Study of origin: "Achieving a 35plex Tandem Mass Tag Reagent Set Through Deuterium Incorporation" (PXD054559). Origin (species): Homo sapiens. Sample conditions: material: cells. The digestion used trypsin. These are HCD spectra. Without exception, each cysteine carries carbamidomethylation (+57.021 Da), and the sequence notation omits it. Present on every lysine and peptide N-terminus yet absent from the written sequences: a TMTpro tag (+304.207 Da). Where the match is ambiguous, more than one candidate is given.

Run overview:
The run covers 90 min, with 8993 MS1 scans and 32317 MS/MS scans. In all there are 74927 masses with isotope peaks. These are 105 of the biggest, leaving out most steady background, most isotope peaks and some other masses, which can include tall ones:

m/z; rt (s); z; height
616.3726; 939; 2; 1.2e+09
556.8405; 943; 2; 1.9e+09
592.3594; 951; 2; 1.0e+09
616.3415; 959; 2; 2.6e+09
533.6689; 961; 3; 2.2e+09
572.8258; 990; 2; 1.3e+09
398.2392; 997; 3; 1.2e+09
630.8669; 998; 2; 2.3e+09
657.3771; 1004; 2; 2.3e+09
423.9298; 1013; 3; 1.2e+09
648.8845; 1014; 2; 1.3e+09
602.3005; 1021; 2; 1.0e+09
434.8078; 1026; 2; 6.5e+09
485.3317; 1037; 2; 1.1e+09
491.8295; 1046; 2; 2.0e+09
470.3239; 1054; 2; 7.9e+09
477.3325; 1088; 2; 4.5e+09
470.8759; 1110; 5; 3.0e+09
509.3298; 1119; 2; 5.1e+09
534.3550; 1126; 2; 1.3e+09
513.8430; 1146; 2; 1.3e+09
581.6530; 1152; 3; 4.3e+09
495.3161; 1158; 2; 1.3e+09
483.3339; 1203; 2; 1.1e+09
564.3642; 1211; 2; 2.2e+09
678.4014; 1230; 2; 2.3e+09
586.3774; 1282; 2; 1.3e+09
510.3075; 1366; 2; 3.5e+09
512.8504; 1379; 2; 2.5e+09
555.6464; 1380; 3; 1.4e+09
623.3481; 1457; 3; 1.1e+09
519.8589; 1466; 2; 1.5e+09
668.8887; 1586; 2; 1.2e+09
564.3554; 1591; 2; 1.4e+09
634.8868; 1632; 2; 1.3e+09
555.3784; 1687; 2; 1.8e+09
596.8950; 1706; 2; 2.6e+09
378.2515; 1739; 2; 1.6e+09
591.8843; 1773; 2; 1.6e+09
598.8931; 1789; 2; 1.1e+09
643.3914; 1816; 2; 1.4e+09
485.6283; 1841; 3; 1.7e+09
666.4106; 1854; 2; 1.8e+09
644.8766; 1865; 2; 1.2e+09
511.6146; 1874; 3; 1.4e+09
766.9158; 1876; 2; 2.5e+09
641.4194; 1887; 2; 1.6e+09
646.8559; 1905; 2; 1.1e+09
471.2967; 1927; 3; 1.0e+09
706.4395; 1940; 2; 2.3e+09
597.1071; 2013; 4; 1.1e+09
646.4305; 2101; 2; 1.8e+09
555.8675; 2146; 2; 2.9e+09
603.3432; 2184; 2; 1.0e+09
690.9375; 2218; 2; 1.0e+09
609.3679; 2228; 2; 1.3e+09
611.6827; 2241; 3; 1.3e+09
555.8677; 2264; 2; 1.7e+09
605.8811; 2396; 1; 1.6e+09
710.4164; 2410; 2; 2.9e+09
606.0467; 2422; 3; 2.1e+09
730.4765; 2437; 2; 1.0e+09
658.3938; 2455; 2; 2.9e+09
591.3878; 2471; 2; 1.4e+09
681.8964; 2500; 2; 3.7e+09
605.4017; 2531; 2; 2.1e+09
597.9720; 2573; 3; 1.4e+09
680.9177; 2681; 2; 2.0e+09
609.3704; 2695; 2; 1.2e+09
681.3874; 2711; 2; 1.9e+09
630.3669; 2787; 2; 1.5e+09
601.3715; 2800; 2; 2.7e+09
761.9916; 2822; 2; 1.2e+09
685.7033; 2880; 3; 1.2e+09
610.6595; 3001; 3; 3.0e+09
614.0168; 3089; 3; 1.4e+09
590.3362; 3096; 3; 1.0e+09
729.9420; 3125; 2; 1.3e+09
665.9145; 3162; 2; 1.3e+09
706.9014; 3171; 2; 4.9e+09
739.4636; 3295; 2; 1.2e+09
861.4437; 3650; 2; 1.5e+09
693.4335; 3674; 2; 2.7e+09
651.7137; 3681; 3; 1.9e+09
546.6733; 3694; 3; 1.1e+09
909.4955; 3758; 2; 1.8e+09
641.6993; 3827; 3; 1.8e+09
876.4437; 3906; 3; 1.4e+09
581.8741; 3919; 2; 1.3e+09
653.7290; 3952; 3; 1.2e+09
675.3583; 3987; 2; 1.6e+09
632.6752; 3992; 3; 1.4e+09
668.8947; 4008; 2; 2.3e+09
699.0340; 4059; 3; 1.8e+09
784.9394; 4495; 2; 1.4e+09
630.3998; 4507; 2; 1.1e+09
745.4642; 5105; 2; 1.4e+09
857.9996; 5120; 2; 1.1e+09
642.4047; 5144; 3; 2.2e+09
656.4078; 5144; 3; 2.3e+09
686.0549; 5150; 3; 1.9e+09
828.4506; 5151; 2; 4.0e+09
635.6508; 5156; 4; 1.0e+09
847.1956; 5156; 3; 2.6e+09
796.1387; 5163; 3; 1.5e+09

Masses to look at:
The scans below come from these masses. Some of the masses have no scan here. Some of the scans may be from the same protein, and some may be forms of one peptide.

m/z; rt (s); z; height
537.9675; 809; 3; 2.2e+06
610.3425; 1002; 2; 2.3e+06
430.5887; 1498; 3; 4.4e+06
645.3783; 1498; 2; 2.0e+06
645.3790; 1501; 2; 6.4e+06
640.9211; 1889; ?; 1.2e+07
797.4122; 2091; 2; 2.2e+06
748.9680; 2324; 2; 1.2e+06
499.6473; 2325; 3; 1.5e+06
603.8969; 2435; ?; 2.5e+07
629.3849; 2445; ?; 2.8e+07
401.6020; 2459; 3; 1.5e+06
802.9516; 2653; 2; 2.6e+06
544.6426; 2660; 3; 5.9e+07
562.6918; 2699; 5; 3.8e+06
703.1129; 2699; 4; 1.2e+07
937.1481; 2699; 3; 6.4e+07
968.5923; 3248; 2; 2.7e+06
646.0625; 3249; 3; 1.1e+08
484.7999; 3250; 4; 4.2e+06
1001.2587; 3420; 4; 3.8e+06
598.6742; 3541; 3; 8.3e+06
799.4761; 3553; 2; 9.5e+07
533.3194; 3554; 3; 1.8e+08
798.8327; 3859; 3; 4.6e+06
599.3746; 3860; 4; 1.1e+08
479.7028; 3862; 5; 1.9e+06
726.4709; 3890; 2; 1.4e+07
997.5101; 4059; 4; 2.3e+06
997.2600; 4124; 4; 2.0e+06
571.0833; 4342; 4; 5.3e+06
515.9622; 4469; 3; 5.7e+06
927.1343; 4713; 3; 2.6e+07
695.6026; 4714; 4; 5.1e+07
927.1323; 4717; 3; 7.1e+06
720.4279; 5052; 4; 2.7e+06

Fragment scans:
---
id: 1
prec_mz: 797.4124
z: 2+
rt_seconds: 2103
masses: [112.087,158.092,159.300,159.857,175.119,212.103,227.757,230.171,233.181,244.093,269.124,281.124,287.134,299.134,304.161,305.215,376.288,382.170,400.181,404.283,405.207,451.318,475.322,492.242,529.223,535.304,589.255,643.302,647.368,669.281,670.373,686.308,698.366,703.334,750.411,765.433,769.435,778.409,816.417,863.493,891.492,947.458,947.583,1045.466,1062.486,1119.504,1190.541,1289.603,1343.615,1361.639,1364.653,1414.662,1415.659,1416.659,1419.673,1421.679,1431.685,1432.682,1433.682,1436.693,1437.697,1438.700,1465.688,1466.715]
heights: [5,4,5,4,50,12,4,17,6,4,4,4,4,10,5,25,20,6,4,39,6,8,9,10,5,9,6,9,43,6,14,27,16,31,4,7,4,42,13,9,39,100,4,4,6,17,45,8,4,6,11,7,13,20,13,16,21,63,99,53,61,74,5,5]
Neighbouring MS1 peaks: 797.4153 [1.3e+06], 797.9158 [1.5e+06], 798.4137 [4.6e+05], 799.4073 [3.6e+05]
Interpretation: VAGDMLPNSTER
Probability correct: 0.99
Source protein: Poly(rC)-binding protein 1 (PCBP1, Q15365) (or a close relative)
Ion assignments:
imm(R-NH3): 112.087
y1-NH3: 158.092
y1: 175.119
internal PN: 212.103
internal AGD: 244.093
internal PNS-H2O: 281.124
y2-NH3: 287.134
internal PNS: 299.134
y2: 304.161
tag ion: 305.215
a1: 376.288
internal PNST: 400.181
b1: 404.283
y3: 405.207
b2: 475.322
y4: 492.242
internal PNSTE: 529.223
y5-NH3: 589.255
b4: 647.368
y6-NH3: 686.308
y6: 703.334
a5: 750.411
b5: 778.409
y7: 816.417
a6: 863.493
b6: 891.492
y8: 947.458
y9-NH3: 1045.466
y9: 1062.486
y10: 1119.504
y11: 1190.541

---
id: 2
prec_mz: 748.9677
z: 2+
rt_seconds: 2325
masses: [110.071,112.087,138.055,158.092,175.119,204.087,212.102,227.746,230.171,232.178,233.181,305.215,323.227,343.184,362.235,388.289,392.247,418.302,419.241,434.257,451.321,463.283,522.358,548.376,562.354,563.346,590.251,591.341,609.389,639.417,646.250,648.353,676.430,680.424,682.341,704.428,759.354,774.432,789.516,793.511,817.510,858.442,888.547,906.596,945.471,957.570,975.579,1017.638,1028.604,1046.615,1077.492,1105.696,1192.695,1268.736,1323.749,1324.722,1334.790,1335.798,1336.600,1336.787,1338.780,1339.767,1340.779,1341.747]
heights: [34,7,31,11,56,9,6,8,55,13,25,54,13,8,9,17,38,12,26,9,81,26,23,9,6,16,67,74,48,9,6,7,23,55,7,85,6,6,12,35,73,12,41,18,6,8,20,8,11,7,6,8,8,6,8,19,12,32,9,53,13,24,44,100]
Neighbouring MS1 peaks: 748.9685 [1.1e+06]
Interpretation: SAQLIASAK
Probability correct: 0.99
Source protein: E3 ubiquitin-protein ligase RNF213 (RNF213, Q63HN8)
Ion assignments:
tag ion: 305.215
b1: 392.247
y1: 451.321
b2: 463.283
y2: 522.358
a3: 563.346
b3: 591.341
y3: 609.389
a4: 676.430
y4: 680.424
b4: 704.428
a5: 789.516
y5: 793.511
b5: 817.510
b6: 888.547
y6: 906.596
b7-H2O: 957.570
b7: 975.579
b8-H2O: 1028.604
b8: 1046.615
y8: 1105.696

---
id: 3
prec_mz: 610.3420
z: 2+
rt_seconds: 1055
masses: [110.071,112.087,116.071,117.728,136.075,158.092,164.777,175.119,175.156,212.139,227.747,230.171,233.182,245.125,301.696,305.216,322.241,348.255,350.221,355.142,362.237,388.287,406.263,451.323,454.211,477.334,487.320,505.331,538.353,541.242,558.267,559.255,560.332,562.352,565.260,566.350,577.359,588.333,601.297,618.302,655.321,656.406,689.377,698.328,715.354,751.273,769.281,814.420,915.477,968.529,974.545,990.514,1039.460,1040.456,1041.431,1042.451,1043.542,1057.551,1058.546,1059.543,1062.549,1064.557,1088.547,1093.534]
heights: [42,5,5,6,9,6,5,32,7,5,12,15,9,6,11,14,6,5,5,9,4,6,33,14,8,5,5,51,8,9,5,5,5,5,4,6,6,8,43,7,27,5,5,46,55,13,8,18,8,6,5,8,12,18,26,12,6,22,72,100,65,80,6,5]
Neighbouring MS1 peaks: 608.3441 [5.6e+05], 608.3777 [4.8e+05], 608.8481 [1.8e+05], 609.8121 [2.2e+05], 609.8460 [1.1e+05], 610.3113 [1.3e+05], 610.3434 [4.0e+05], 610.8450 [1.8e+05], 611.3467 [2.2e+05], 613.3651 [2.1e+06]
Interpretation: TVPPCVSR
Probability correct: 0.95
Source protein: Enhancer of mRNA-decapping protein 4 (EDC4, Q6P2E9)
Ion assignments:
imm(R-NH3): 112.087
y1-NH3: 158.092
y1: 175.119
y2-NH3: 245.125
tag ion: 305.216
internal PPC: 355.142
b1: 406.263
internal VPPC: 454.211
a2: 477.334
b2-H2O: 487.320
b2: 505.331
internal PPCVS: 541.242
y5: 618.302
y6-NH3: 698.328
y6: 715.354
y7: 814.420

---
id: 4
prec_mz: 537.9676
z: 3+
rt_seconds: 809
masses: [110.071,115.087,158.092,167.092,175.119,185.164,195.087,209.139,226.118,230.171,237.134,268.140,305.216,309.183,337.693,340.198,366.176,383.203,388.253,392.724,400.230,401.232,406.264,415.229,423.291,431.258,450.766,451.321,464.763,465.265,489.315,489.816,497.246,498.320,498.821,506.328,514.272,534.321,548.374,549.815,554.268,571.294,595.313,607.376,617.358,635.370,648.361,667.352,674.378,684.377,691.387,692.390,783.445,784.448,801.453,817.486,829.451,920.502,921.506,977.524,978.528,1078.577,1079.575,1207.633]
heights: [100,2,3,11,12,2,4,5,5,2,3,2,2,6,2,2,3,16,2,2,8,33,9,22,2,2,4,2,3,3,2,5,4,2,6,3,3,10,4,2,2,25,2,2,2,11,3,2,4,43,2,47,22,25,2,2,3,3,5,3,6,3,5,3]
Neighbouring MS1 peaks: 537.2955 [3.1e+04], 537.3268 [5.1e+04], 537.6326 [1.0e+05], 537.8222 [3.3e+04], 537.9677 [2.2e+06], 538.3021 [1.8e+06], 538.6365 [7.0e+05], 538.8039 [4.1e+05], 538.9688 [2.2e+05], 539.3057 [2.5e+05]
Interpretation: TQTGHVLGNPQR
Probability correct: 0.99
Source protein: E3 ubiquitin-protein ligase RNF213 (RNF213, Q63HN8)
Ion assignments:
imm(H): 110.071
y1-NH3: 158.092
internal GH-CO: 167.092
y1: 175.119
internal GH: 195.087
internal HV-CO: 209.139
internal PQ: 226.118
internal HV: 237.134
tag ion: 305.216
y3-NH3: 383.203
y3: 400.230
b1: 406.264
b5 2+: 415.229
b6 2+: 464.763
b6 2+ isotope: 465.265
y4-NH3: 497.246
a2: 506.328
y4: 514.272
b2: 534.321
b8 2+: 549.815
y5-NH3: 554.268
y5: 571.294
y11-NH3 2+: 595.313
a3: 607.376
b3-H2O: 617.358
b3: 635.370
y6-NH3: 667.352
b4-H2O: 674.378
y6: 684.377
b4: 692.390
y7: 783.445
a5: 801.453
b5: 829.451
y8: 920.502
y9: 977.524
y10: 1078.577

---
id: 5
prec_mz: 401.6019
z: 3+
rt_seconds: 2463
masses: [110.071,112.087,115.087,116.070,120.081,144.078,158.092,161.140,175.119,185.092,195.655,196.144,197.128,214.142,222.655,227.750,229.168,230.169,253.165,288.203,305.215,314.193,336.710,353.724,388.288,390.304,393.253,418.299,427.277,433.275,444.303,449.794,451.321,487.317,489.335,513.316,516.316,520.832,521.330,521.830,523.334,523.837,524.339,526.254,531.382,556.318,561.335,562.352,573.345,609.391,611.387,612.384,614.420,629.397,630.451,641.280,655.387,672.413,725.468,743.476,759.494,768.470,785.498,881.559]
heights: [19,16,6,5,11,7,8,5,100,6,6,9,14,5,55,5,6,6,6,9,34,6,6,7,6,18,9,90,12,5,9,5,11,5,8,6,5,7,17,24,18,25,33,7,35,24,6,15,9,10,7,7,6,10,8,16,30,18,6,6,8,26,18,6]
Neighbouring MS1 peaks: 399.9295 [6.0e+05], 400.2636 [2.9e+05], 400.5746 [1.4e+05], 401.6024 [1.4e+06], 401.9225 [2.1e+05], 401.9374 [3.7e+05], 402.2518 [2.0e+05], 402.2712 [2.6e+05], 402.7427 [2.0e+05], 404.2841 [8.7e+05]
Interpretation: LIVELRR
Probability correct: 0.98
Source protein: Sigma non-opioid intracellular receptor 1 (SIGMAR1, Q99720)
Ion assignments:
imm(R-NH3): 112.087
y1-NH3: 158.092
y1: 175.119
y3-NH3 2+: 214.142
y3 2+: 222.655
tag ion: 305.215
y2-NH3: 314.193
y5 2+: 336.710
a1: 390.304
y6 2+: 393.253
b1: 418.299
y3-NH3: 427.277
y3: 444.303
b2: 531.382
y4-NH3: 556.318
y4: 573.345
b3: 630.451
y5-NH3: 655.387
y5: 672.413
b4: 759.494
y6-NH3: 768.470
y6: 785.498

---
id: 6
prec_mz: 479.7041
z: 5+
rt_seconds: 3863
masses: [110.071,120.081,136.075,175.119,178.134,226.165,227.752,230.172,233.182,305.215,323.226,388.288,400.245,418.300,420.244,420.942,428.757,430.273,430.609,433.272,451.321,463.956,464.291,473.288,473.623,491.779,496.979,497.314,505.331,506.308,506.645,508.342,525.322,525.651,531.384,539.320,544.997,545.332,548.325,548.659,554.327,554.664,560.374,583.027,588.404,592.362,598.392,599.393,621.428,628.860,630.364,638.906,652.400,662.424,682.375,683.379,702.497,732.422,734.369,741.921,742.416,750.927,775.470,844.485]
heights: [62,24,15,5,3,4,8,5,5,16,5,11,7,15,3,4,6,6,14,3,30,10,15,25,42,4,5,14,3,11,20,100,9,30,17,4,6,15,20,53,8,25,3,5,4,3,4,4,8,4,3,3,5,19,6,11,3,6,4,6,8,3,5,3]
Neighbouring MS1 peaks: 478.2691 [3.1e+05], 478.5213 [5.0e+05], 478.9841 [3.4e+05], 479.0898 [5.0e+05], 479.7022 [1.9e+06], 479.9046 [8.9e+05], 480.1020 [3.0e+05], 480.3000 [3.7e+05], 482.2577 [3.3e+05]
Interpretation: LLMHGKEVGSIIGK
Probability correct: 0.90
Source protein: Poly(rC)-binding protein 1 (PCBP1, Q15365) (or a close relative)
Ion assignments:
imm(H): 110.071
y1 2+: 226.165
tag ion: 305.215
b4 2+: 400.245
b1: 418.300
b5 2+: 428.757
b6 3+: 430.273
y1: 451.321
b7 3+: 473.288
b7 3+ isotope: 473.623
b8 3+: 506.308
b8 3+ isotope: 506.645
y2: 508.342
b9 3+: 525.322
b2: 531.384
y8-NH3 2+: 545.332
b10 3+: 554.327
y3: 621.428
b3: 662.424

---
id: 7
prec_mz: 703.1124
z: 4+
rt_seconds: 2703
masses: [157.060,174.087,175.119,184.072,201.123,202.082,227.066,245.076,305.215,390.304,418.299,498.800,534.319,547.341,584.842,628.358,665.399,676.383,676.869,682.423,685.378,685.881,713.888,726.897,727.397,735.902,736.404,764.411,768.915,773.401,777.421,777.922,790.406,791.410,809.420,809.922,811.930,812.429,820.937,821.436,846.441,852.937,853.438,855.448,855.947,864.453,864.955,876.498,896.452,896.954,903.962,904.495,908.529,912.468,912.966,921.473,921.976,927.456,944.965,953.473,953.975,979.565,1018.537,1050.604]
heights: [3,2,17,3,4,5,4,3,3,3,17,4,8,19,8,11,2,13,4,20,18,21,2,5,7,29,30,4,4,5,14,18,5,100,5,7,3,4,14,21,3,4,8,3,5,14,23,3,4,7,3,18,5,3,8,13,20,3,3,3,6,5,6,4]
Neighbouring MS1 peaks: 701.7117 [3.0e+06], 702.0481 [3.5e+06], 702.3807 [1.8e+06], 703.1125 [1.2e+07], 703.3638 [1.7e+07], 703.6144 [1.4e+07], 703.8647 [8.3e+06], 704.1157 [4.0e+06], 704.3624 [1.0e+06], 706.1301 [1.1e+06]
Interpretation: LEEDINSSM[+15.9949]TNSTAASRPPVTLR
Probability correct: 0.99
Source protein: Poly(rC)-binding protein 1 (PCBP1, Q15365)
Ion assignments:
internal NS-CO: 174.087
y1: 175.119
internal NS-H2O: 184.072
internal VT: 201.123
internal NS: 202.082
internal ED-H2O: 227.066
internal ED: 245.076
tag ion: 305.215
a1: 390.304
b1: 418.299
y9 2+: 498.800
y10 2+: 534.319
b2: 547.341
y11 2+: 584.842
y12 2+: 628.358
y6-NH3: 665.399
b3: 676.383
y13-NH3 2+: 676.869
y6: 682.423
y13 2+: 685.378
y13 2+ isotope: 685.881
y14-H2O 2+: 726.897
y14-NH3 2+: 727.397
y14 2+: 735.902
y14 2+ isotope: 736.404
b4-H2O: 773.401
y15-CH4SO 2+: 777.421
y15-CH4SO 2+ isotope: 777.922
b4: 791.410
y15 2+: 809.420
y15 2+ isotope: 809.922
y16-CH4SO 2+: 820.937
y16-CH4SO 2+ isotope: 821.436
y16 2+: 852.937
y16 2+ isotope: 853.438
y17-CH4SO 2+: 864.453
y17-CH4SO 2+ isotope: 864.955
a5: 876.498
y17 2+: 896.452
y17 2+ isotope: 896.954
b5: 904.495
y8-NH3: 908.529
y18-CH4SO 2+: 921.473
y18-CH4SO 2+ isotope: 921.976
y18-NH3 2+: 944.965
y18 2+: 953.473
y18 2+ isotope: 953.975
y9-NH3: 979.565
b6: 1018.537
y10-NH3: 1050.604

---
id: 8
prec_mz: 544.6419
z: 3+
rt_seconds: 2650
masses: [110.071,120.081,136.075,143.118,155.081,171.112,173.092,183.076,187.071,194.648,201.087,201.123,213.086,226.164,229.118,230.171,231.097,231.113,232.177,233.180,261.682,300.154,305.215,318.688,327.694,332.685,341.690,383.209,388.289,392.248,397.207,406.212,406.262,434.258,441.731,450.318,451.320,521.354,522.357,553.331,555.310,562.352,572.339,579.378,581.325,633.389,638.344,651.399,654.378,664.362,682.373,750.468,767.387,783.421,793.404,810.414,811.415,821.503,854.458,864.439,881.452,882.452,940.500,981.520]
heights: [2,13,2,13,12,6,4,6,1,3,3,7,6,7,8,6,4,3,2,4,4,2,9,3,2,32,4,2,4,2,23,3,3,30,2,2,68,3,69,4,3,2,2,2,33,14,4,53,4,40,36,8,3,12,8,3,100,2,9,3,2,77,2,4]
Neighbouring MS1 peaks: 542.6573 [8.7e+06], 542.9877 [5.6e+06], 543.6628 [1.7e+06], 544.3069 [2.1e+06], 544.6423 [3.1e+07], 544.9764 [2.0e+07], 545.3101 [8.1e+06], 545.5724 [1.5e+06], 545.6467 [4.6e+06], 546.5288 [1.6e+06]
Interpretation: EFTEAVEAK
Probability correct: 0.99
Source protein: Prohibitin 1 (PHB1, P35232)
Ion assignments:
imm(F): 120.081
internal AV-CO: 143.118
internal AV: 171.112
internal EA-CO: 173.092
internal EA-H2O: 183.076
internal EA: 201.087
internal VE-CO: 201.123
internal TE-H2O: 213.086
y1 2+: 226.164
internal VE: 229.118
internal TE: 231.097
y2 2+: 261.682
internal EAV: 300.154
tag ion: 305.215
a1: 406.262
b1: 434.258
y1: 451.320
y2: 522.357
a2: 553.331
b2: 581.325
y3-H2O: 633.389
y3: 651.399
a3: 654.378
b3-H2O: 664.362
b3: 682.373
y4: 750.468
a4: 783.421
b4-H2O: 793.404
b4: 811.415
y5: 821.503
a5: 854.458
b5-H2O: 864.439
b5: 882.452
b6: 981.520

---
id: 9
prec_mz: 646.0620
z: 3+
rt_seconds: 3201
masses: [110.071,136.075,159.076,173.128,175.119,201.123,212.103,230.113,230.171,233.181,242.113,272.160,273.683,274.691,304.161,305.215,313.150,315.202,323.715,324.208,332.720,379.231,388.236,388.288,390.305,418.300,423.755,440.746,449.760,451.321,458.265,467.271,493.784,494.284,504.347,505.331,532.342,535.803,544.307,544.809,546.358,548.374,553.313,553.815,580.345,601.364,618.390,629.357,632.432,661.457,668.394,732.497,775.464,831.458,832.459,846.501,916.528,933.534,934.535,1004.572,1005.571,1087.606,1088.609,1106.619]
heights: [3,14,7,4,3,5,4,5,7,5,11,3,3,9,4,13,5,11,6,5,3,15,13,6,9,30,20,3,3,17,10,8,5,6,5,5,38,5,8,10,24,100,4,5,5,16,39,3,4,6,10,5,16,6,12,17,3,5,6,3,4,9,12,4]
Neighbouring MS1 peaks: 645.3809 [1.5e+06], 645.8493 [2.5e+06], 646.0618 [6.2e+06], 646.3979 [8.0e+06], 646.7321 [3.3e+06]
Interpretation: LQTQASATVAIPK
Probability correct: 0.99
Source protein: Vigilin (HDLBP, Q00341)
Ion assignments:
internal ASA-H2O: 212.103
internal ASA: 230.113
internal ATV: 272.160
y2 2+: 274.691
tag ion: 305.215
a1: 390.305
b1: 418.300
y1: 451.321
b2: 546.358
y2: 548.374
y3: 661.457
y4: 732.497
b4: 775.464
b5: 846.501
b6: 933.534
b6 isotope: 934.535
b7: 1004.572
b8-H2O: 1087.606
b8-H2O isotope: 1088.609

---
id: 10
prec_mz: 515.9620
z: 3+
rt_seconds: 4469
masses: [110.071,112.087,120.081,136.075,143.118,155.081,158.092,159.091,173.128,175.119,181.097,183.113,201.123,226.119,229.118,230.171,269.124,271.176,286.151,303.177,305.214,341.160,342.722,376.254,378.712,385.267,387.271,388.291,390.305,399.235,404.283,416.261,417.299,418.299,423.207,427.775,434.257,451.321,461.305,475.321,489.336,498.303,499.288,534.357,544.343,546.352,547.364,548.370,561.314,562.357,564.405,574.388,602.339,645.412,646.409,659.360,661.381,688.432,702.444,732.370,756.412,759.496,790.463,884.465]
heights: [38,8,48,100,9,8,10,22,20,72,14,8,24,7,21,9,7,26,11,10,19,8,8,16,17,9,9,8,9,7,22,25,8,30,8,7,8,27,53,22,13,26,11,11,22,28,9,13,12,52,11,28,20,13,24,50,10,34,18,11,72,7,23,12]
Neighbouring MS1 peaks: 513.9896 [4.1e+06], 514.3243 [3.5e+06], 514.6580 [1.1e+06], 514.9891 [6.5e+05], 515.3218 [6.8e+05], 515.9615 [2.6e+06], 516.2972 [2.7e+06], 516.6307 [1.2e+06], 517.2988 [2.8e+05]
Interpretation: LGSLDPGWLQR
Probability correct: 0.99
Source protein: ATP-dependent DNA helicase Q4 (RECQL4, O94761)
Ion assignments:
imm(R-NH3): 112.087
y1-NH3: 158.092
imm(W): 159.091
y1: 175.119
y2-NH3: 286.151
y2: 303.177
tag ion: 305.214
internal PGW: 341.160
y6 2+: 378.712
a1: 390.305
y3-NH3: 399.235
y3: 416.261
b1: 418.299
b2: 475.321
a3: 534.357
b3-H2O: 544.343
b3: 562.357
y4: 602.339
y5: 659.360
y6: 756.412
b5: 790.463

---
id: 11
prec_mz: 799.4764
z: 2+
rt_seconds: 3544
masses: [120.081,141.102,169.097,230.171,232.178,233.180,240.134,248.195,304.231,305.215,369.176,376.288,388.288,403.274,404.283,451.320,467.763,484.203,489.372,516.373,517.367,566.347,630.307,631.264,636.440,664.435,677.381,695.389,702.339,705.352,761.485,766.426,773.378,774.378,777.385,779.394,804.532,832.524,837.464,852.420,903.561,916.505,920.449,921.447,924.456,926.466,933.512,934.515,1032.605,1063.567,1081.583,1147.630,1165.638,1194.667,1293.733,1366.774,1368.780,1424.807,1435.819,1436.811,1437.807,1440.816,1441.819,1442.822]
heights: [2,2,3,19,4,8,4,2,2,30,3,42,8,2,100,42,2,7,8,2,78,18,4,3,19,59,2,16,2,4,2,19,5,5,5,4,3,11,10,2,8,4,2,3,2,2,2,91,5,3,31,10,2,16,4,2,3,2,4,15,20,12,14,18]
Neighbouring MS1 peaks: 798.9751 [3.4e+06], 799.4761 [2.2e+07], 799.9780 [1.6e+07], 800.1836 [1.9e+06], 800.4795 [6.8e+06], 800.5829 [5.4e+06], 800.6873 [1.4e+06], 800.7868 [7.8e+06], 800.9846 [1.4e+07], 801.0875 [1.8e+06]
Interpretation: VIFPAAEDK
Probability correct: 0.99
Source protein: Vigilin (HDLBP, Q00341)
Ion assignments:
imm(F): 120.081
internal PA-CO: 141.102
internal PA: 169.097
internal PAA: 240.134
tag ion: 305.215
internal PAAE: 369.176
a1: 376.288
b1: 404.283
y1: 451.320
y6 2+: 467.763
internal PAAED: 484.203
a2: 489.372
b2: 517.367
y2: 566.347
a3: 636.440
b3: 664.435
y3-H2O: 677.381
y3: 695.389
b4: 761.485
y4: 766.426
a5: 804.532
b5: 832.524
y5: 837.464
b6: 903.561
y6-H2O: 916.505
y6: 934.515
b7: 1032.605
y7-H2O: 1063.567
y7: 1081.583
b8: 1147.630
y8: 1194.667

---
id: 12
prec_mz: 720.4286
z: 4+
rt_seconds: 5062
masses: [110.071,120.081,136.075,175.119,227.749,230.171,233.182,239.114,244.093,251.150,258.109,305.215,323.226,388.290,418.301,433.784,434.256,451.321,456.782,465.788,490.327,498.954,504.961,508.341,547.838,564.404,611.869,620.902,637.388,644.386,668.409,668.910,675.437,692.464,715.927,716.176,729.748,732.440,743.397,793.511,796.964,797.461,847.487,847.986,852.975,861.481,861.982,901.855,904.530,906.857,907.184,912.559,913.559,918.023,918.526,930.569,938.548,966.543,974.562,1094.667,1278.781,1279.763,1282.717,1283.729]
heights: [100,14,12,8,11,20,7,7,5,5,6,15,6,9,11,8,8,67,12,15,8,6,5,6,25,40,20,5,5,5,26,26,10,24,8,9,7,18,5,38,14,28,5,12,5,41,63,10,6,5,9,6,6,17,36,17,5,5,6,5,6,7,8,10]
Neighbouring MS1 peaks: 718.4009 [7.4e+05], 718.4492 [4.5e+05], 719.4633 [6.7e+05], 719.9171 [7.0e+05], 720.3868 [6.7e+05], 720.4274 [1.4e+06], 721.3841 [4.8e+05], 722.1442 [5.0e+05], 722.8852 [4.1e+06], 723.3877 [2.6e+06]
Interpretation: EKIDQLQEELLHTQLK with an M+1 precursor
Probability correct: 0.99
Source protein: Dynamin-like GTPase OPA1, mitochondrial (OPA1, O60313)
Ion assignments:
imm(H): 110.071
internal HT: 239.114
internal DQ: 244.093
internal LH: 251.150
internal QE: 258.109
tag ion: 305.215
b2 2+: 433.784
b1: 434.256
y1: 451.321
y5-H2O 2+: 456.782
y5 2+: 465.788
b3 2+: 490.327
b4 2+: 547.838
y2: 564.404
b5 2+: 611.869
b6 2+: 668.409
b6 2+ isotope: 668.910
y3-NH3: 675.437
y3: 692.464
parent-NH3 4+: 715.927
parent-NH3 4+ isotope: 716.176
b7 2+: 732.440
y4: 793.511
b8 2+: 796.964
b8 2+ isotope: 797.461
b9-NH3 2+: 852.975
b9 2+: 861.481
b9 2+ isotope: 861.982
y5-H2O: 912.559
y5-H2O isotope: 913.559
b10 2+: 918.023
b10 2+ isotope: 918.526
y5: 930.569
b11 2+: 974.562
b4: 1094.667

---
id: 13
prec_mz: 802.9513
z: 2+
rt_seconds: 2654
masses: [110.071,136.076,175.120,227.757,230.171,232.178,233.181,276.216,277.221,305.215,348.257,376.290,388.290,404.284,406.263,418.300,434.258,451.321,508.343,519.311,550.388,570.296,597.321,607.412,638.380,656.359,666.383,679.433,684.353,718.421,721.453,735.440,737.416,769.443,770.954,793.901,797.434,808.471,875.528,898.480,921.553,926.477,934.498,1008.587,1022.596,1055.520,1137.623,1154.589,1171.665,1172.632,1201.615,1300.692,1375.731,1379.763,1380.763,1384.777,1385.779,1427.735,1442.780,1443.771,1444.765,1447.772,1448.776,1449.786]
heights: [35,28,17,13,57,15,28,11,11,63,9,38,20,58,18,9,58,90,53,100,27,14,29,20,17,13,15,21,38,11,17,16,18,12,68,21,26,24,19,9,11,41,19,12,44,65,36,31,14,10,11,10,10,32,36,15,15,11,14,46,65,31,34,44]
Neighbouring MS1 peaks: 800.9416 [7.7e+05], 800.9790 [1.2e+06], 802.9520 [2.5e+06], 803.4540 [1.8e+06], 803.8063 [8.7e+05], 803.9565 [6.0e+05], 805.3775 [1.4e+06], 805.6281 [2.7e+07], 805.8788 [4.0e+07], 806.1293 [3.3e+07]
Interpretation: EYSLEEVK
Probability correct: 0.90
Source protein: E3 ubiquitin-protein ligase RNF213 (RNF213, Q63HN8)
Ion assignments:
imm(Y): 136.076
tag ion: 305.215
a1: 406.263
b1: 434.258
y1: 451.321
y2: 550.388
b2: 597.321
a3: 656.359
y3: 679.433
b3: 684.353
a4: 769.443
b4: 797.434
y4: 808.471
a5: 898.480
y5: 921.553
b5: 926.477
y6: 1008.587
b6: 1055.520
b7: 1154.589
y7: 1171.665

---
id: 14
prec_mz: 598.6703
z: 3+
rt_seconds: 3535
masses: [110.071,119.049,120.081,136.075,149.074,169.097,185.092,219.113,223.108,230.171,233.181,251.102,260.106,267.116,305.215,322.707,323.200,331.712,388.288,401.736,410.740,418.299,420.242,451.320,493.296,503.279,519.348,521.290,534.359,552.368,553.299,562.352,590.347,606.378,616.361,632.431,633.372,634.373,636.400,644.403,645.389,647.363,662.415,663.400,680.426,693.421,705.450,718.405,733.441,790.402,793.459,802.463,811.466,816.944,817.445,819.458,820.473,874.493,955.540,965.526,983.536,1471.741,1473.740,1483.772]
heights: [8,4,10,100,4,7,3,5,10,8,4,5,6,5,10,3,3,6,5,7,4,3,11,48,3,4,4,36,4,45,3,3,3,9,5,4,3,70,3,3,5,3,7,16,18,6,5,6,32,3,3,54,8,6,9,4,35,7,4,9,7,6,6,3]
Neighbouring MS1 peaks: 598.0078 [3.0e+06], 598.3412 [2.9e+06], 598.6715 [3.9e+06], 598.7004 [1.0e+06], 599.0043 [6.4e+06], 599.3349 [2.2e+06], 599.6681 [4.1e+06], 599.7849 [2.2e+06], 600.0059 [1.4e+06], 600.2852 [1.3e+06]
Interpretation: DTLVSYMQTK
Probability correct: 0.99
Source protein: E3 ubiquitin-protein ligase RNF213 (RNF213, Q63HN8)
Ion assignments:
imm(Y): 136.075
internal SY-CO: 223.108
internal SY: 251.102
internal MQ: 260.106
tag ion: 305.215
y3-H2O 2+: 331.712
b1: 420.242
y1: 451.320
a2: 493.296
b2-H2O: 503.279
b2: 521.290
y2-H2O: 534.359
y2: 552.368
a3: 606.378
b3-H2O: 616.361
b3: 634.373
y3-H2O: 662.415
y3-NH3: 663.400
y3: 680.426
a4: 705.450
b4: 733.441
y4-H2O: 793.459
b5-H2O: 802.463
y4: 811.466
b5: 820.473
a6: 955.540
b6-H2O: 965.526
b6: 983.536

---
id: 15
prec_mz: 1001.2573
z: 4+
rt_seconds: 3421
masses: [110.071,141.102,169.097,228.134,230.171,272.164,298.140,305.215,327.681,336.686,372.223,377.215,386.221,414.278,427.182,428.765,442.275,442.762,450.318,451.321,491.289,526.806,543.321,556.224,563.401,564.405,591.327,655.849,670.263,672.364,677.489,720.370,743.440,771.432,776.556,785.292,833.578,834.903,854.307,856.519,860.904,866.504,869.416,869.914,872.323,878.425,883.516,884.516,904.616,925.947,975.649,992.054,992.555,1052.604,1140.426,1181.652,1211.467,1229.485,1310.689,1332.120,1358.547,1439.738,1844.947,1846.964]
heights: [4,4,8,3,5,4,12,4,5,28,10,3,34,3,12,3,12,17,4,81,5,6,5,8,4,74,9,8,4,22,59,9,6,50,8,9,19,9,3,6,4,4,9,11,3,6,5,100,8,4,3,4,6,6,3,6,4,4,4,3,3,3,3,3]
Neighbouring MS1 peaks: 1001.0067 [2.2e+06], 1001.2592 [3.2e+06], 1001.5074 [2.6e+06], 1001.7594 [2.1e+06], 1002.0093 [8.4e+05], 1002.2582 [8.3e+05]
Interpretation: HTEVLPAEEENDSLGADGTHGAGAM[+15.9949]ESAAGVLIK with an M+1 precursor
Probability correct: 0.99
Source protein: Enhancer of mRNA-decapping protein 4 (EDC4, Q6P2E9)
Ion assignments:
imm(H): 110.071
internal PA-CO: 141.102
internal PA: 169.097
internal AGV: 228.134
b2 2+: 272.164
internal PAE: 298.140
tag ion: 305.215
b3-H2O 2+: 327.681
b3 2+: 336.686
b4-H2O 2+: 377.215
b4 2+: 386.221
a1: 414.278
internal PAEE: 427.182
b1: 442.275
b5 2+: 442.762
y1: 451.321
b6 2+: 491.289
b7 2+: 526.806
b2: 543.321
internal PAEEE: 556.224
y2: 564.405
b8 2+: 591.327
b9 2+: 655.849
internal PAEEEN: 670.263
b3: 672.364
y3: 677.489
b10 2+: 720.370
a4: 743.440
b4: 771.432
y4: 776.556
y5: 833.578
b12 2+: 834.903
a5: 856.519
b5-H2O: 866.504
b13-H2O 2+: 869.416
b13-NH3 2+: 869.914
b13 2+: 878.425
b5: 884.516
y6: 904.616
y7: 975.649
b7: 1052.604
b8: 1181.652
b9: 1310.689
b24 2+: 1332.120
b10: 1439.738

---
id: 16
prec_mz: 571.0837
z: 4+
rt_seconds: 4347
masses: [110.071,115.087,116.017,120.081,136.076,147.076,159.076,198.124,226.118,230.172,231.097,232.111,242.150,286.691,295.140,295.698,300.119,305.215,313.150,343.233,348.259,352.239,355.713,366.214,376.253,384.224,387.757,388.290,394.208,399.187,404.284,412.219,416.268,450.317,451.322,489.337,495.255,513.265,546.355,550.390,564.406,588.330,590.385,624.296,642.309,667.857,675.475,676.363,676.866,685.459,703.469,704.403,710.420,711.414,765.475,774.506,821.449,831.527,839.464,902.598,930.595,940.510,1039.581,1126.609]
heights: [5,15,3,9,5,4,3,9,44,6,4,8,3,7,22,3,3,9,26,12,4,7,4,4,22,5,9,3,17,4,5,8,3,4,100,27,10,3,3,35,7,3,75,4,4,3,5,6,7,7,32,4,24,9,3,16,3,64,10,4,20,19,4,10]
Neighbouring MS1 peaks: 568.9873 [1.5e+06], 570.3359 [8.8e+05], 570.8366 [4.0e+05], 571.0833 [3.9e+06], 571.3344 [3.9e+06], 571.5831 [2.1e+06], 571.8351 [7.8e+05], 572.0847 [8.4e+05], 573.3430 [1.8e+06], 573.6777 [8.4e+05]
Interpretation: AITIAGVPQSVTECVK
Probability correct: 0.99
Source protein: Poly(rC)-binding protein 1 (PCBP1, Q15365)
Ion assignments:
internal PQ-CO: 198.124
internal PQ: 226.118
internal TE: 231.097
internal IAG: 242.150
internal PQS-H2O: 295.140
tag ion: 305.215
internal PQS: 313.150
a1: 348.259
y3 2+: 355.713
b1: 376.253
internal VPQS: 412.219
y1: 451.322
b2: 489.337
internal PQSVT: 513.265
y2: 550.390
b3: 590.385
internal PQSVTE: 642.309
y9-NH3 2+: 667.857
a4: 675.475
y9 2+: 676.363
y9 2+ isotope: 676.866
b4-H2O: 685.459
b4: 703.469
y3: 710.420
b5: 774.506
y4-H2O: 821.449
b6: 831.527
y4: 839.464
a7: 902.598
b7: 930.595
y5: 940.510
y6: 1039.581
y7: 1126.609

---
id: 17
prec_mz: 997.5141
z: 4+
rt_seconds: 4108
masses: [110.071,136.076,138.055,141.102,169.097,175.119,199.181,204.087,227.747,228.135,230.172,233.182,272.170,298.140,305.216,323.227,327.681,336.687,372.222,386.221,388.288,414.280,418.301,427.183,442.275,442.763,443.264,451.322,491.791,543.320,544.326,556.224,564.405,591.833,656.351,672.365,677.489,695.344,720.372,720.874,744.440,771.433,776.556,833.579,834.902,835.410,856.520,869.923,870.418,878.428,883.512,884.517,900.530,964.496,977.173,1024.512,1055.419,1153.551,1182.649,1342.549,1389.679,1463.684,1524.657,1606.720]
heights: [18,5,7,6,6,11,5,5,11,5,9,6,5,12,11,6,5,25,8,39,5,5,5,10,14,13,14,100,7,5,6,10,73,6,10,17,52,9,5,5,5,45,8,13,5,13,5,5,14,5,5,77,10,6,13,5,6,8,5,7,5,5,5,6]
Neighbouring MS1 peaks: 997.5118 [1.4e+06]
Interpretation: HTEVLPAEEENDSLGADGTHGAGAMESAAGVLIK with an M+2 precursor
Probability correct: 0.90
Source protein: Enhancer of mRNA-decapping protein 4 (EDC4, Q6P2E9)
Ion assignments:
imm(H): 110.071
internal PA-CO: 141.102
internal PA: 169.097
internal AGV: 228.135
internal PAE: 298.140
tag ion: 305.216
b3-H2O 2+: 327.681
b3 2+: 336.687
b4 2+: 386.221
a1: 414.280
internal PAEE: 427.183
b1: 442.275
b5 2+: 442.763
b5 2+ isotope: 443.264
y1: 451.322
b2: 543.320
b2 isotope: 544.326
internal PAEEE: 556.224
y2: 564.405
b3: 672.365
y3: 677.489
b10 2+: 720.372
b10 2+ isotope: 720.874
b4: 771.433
y4: 776.556
y5: 833.579
b12 2+: 834.902
b12 2+ isotope: 835.410
a5: 856.520
b13 2+: 878.428
b5: 884.517

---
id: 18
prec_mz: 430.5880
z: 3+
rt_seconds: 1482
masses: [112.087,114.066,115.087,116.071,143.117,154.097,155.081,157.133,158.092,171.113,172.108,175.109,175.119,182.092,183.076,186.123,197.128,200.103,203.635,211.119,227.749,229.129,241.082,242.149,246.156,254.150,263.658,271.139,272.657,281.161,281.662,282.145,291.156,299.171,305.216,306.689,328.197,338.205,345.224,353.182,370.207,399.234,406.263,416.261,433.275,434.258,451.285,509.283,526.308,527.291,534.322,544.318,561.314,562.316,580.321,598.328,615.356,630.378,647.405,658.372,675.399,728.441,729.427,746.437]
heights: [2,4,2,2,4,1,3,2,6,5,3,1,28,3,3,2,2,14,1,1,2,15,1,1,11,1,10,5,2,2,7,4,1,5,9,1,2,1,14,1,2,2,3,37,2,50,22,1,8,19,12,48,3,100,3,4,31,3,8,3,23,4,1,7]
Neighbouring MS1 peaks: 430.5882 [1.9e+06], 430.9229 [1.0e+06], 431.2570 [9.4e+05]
Interpretation: EQLAQAVAR
Probability correct: 0.99
Source protein: Vigilin (HDLBP, Q00341)
Ion assignments:
imm(R-NH3): 112.087
internal AV-CO: 143.117
y1-NH3: 158.092
internal AV: 171.113
internal AQ-CO: 172.108
y1: 175.119
internal AQ: 200.103
y2-NH3: 229.129
internal QL: 242.149
y2: 246.156
internal AQA: 271.139
internal QAV: 299.171
tag ion: 305.216
y3-NH3: 328.197
y3: 345.224
internal AQAV: 370.207
y4-NH3: 399.234
a1: 406.263
y4: 416.261
b1: 434.258
y5-NH3: 527.291
a2: 534.322
y5: 544.318
b2: 562.316
y6-NH3: 598.328
y6: 615.356
a3: 647.405
b3-NH3: 658.372
b3: 675.399
y7: 728.441
b4: 746.437

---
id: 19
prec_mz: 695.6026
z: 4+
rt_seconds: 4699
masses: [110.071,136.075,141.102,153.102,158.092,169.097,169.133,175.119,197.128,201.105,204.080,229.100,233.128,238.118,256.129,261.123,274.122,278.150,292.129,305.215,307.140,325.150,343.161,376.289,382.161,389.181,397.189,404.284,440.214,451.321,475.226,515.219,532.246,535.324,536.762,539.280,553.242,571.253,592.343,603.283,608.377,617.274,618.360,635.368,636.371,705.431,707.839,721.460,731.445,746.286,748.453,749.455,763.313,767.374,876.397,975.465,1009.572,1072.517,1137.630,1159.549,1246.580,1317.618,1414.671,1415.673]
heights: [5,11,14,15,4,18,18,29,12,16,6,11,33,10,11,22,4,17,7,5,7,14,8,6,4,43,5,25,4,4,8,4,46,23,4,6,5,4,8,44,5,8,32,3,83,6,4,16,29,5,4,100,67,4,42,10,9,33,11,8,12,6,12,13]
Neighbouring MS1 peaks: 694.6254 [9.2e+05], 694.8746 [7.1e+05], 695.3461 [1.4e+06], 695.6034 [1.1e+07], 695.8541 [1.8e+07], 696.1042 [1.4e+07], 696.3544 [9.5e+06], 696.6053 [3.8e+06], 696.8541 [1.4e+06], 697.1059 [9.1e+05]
Interpretation: VMTIPYQPMPASSPVICAGGQDR
Probability correct: 0.99
Source protein: Poly(rC)-binding protein 1 (PCBP1, Q15365)
Ion assignments:
imm(Y): 136.075
internal PA-CO: 141.102
y1-NH3: 158.092
internal PA: 169.097
internal PV-CO: 169.133
y1: 175.119
internal PV: 197.128
internal PM-CO: 201.105
internal PM: 229.100
internal PY-CO: 233.128
y4 2+: 238.118
internal PAS: 256.129
internal PY: 261.123
internal IC: 274.122
internal YQ: 292.129
tag ion: 305.215
internal PASS: 343.161
a1: 376.289
y7 2+: 382.161
internal PYQ: 389.181
internal PMPA: 397.189
b1: 404.284
internal PASSP: 440.214
y4: 475.226
y5-NH3: 515.219
y5: 532.246
b2: 535.324
y10 2+: 536.762
internal PASSPV: 539.280
internal PMPASS: 571.253
y6: 603.283
a3: 608.377
internal PYQPM: 617.274
b3-H2O: 618.360
b3: 636.371
y14 2+: 707.839
a4: 721.460
b4-H2O: 731.445
y7-NH3: 746.286
b4: 749.455
y7: 763.313
y8: 876.397
y9: 975.465
b6: 1009.572
y10: 1072.517
b7: 1137.630
y11: 1159.549
y12: 1246.580
y13: 1317.618
y14: 1414.671
y14 isotope: 1415.673

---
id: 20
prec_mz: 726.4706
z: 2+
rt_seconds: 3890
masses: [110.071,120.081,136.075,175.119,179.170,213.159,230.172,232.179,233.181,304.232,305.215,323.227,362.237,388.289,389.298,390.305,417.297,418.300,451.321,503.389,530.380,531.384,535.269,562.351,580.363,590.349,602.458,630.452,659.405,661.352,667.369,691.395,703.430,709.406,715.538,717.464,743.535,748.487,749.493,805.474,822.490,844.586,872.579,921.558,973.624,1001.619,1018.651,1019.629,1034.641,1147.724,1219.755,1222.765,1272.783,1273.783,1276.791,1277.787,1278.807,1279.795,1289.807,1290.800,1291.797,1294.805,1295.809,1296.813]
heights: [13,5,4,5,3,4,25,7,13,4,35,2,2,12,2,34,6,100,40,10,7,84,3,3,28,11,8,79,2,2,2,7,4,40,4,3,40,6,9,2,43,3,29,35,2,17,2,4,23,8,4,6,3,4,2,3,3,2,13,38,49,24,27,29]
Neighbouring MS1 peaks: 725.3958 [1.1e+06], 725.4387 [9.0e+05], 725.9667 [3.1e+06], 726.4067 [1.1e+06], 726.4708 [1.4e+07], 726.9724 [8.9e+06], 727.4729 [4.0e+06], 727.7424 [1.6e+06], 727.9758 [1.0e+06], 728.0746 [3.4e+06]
Interpretation: LIVIEEK
Probability correct: 0.99
Source protein: E3 ubiquitin-protein ligase RNF213 (RNF213, Q63HN8)
Ion assignments:
internal IV: 213.159
tag ion: 305.215
a1: 390.305
b1: 418.300
y1: 451.321
a2: 503.389
b2: 531.384
y2-H2O: 562.351
y2: 580.363
a3: 602.458
b3: 630.452
y3-H2O: 691.395
y3: 709.406
a4: 715.538
parent-H2O 2+: 717.464
b4: 743.535
y4: 822.490
a5: 844.586
b5: 872.579
y5: 921.558
a6: 973.624
b6: 1001.619
y6: 1034.641

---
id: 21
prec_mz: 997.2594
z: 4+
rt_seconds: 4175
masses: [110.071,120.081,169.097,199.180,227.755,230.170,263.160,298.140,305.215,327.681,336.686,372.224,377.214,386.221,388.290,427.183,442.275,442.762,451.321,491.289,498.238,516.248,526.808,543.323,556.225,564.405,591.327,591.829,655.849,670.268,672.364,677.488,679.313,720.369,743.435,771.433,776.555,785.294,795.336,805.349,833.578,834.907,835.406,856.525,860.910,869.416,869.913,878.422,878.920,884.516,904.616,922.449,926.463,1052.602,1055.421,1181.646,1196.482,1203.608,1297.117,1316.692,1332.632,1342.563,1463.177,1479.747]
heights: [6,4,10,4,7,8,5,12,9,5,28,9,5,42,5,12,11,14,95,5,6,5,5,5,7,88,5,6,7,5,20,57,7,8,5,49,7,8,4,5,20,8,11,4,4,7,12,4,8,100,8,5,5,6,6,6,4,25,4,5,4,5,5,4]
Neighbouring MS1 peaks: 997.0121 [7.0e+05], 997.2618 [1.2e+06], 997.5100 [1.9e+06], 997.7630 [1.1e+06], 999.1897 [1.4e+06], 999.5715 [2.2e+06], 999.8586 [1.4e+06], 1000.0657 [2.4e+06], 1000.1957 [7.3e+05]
Interpretation: HTEVLPAEEENDSLGADGTHGAGAMESAAGVLIK with an M+1 precursor
Probability correct: 0.85
Source protein: Enhancer of mRNA-decapping protein 4 (EDC4, Q6P2E9)
Ion assignments:
imm(H): 110.071
internal PA: 169.097
b2-H2O 2+: 263.160
internal PAE: 298.140
tag ion: 305.215
b3-H2O 2+: 327.681
b3 2+: 336.686
b4-H2O 2+: 377.214
b4 2+: 386.221
internal PAEE: 427.183
b1: 442.275
b5 2+: 442.762
y1: 451.321
b6 2+: 491.289
b7 2+: 526.808
b2: 543.323
internal PAEEE: 556.225
y2: 564.405
b8 2+: 591.327
b8 2+ isotope: 591.829
b9 2+: 655.849
internal PAEEEN: 670.268
b3: 672.364
y3: 677.488
b10 2+: 720.369
a4: 743.435
b4: 771.433
y4: 776.555
y5: 833.578
b12 2+: 834.907
b12 2+ isotope: 835.406
a5: 856.525
b13-H2O 2+: 869.416
b13-NH3 2+: 869.913
b13 2+: 878.422
b13 2+ isotope: 878.920
b5: 884.516
y6: 904.616
b7: 1052.602
b8: 1181.646

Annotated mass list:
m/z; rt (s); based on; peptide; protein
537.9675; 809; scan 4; TQTGHVLGNPQR; RNF213
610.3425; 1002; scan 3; TVPPCVSR; EDC4
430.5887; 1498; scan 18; EQLAQAVAR; HDLBP
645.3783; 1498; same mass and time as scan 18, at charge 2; EQLAQAVAR; HDLBP
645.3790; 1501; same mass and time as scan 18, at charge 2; EQLAQAVAR; HDLBP
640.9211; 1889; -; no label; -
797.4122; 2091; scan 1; VAGDMLPNSTER; PCBP1 (or a close relative)
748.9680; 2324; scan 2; SAQLIASAK; RNF213
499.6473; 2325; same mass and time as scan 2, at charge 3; SAQLIASAK; RNF213
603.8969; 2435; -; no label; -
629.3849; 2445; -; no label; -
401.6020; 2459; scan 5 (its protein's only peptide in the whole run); LIVELRR; SIGMAR1 (rests on one peptide)
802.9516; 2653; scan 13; EYSLEEVK; RNF213
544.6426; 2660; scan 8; EFTEAVEAK; PHB1
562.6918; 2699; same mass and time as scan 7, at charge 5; LEEDINSSM[+15.9949]TNSTAASRPPVTLR; PCBP1
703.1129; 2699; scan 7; LEEDINSSM[+15.9949]TNSTAASRPPVTLR; PCBP1
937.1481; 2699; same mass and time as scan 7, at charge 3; LEEDINSSM[+15.9949]TNSTAASRPPVTLR; PCBP1
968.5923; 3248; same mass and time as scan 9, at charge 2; LQTQASATVAIPK; HDLBP
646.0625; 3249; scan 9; LQTQASATVAIPK; HDLBP
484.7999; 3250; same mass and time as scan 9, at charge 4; LQTQASATVAIPK; HDLBP
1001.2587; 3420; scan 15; HTEVLPAEEENDSLGADGTHGAGAM[+15.9949]ESAAGVLIK with an M+1 precursor; EDC4
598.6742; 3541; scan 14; DTLVSYMQTK; RNF213
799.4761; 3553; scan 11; VIFPAAEDK; HDLBP
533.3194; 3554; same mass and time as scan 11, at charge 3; VIFPAAEDK; HDLBP
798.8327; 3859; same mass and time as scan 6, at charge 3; LLMHGKEVGSIIGK; PCBP1 (or a close relative)
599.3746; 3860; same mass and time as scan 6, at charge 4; LLMHGKEVGSIIGK; PCBP1 (or a close relative)
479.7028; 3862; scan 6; LLMHGKEVGSIIGK; PCBP1 (or a close relative)
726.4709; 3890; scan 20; LIVIEEK; RNF213
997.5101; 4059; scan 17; HTEVLPAEEENDSLGADGTHGAGAMESAAGVLIK with an M+2 precursor; EDC4
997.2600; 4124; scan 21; HTEVLPAEEENDSLGADGTHGAGAMESAAGVLIK with an M+1 precursor; EDC4
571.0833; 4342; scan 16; AITIAGVPQSVTECVK; PCBP1
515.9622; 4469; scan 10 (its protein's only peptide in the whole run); LGSLDPGWLQR; RECQL4 (rests on one peptide)
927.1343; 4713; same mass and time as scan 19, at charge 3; VMTIPYQPMPASSPVICAGGQDR; PCBP1
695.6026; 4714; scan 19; VMTIPYQPMPASSPVICAGGQDR; PCBP1
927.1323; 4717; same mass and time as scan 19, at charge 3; VMTIPYQPMPASSPVICAGGQDR; PCBP1
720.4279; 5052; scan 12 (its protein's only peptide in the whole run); EKIDQLQEELLHTQLK with an M+1 precursor; OPA1 (rests on one peptide)

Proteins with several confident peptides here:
- Scans 1, 6, 7, 16 and 19: 5 peptides of Poly(rC)-binding protein 1 (PCBP1, Q15365). These scans cover residues 18-31, 79-101, 133-160 and 178-200 of its 356 residues. 2 of the peptides could also come from a close relative.
- Scans 2, 4, 13, 14 and 20: 5 peptides of E3 ubiquitin-protein ligase RNF213 (RNF213, Q63HN8). These scans cover residues 1579-1586, 3148-3154, 3387-3395, 4553-4564 and 5160-5169 of its 5207 residues.
- Scans 3, 15, 17 and 21: 2 peptides of Enhancer of mRNA-decapping protein 4 (EDC4, Q6P2E9). These scans cover residues 474-507 and 1050-1057 of its 1401 residues.
- Scans 9, 11 and 18: 3 peptides of Vigilin (HDLBP, Q00341). These scans cover residues 147-159, 275-283 and 761-769 of its 1268 residues.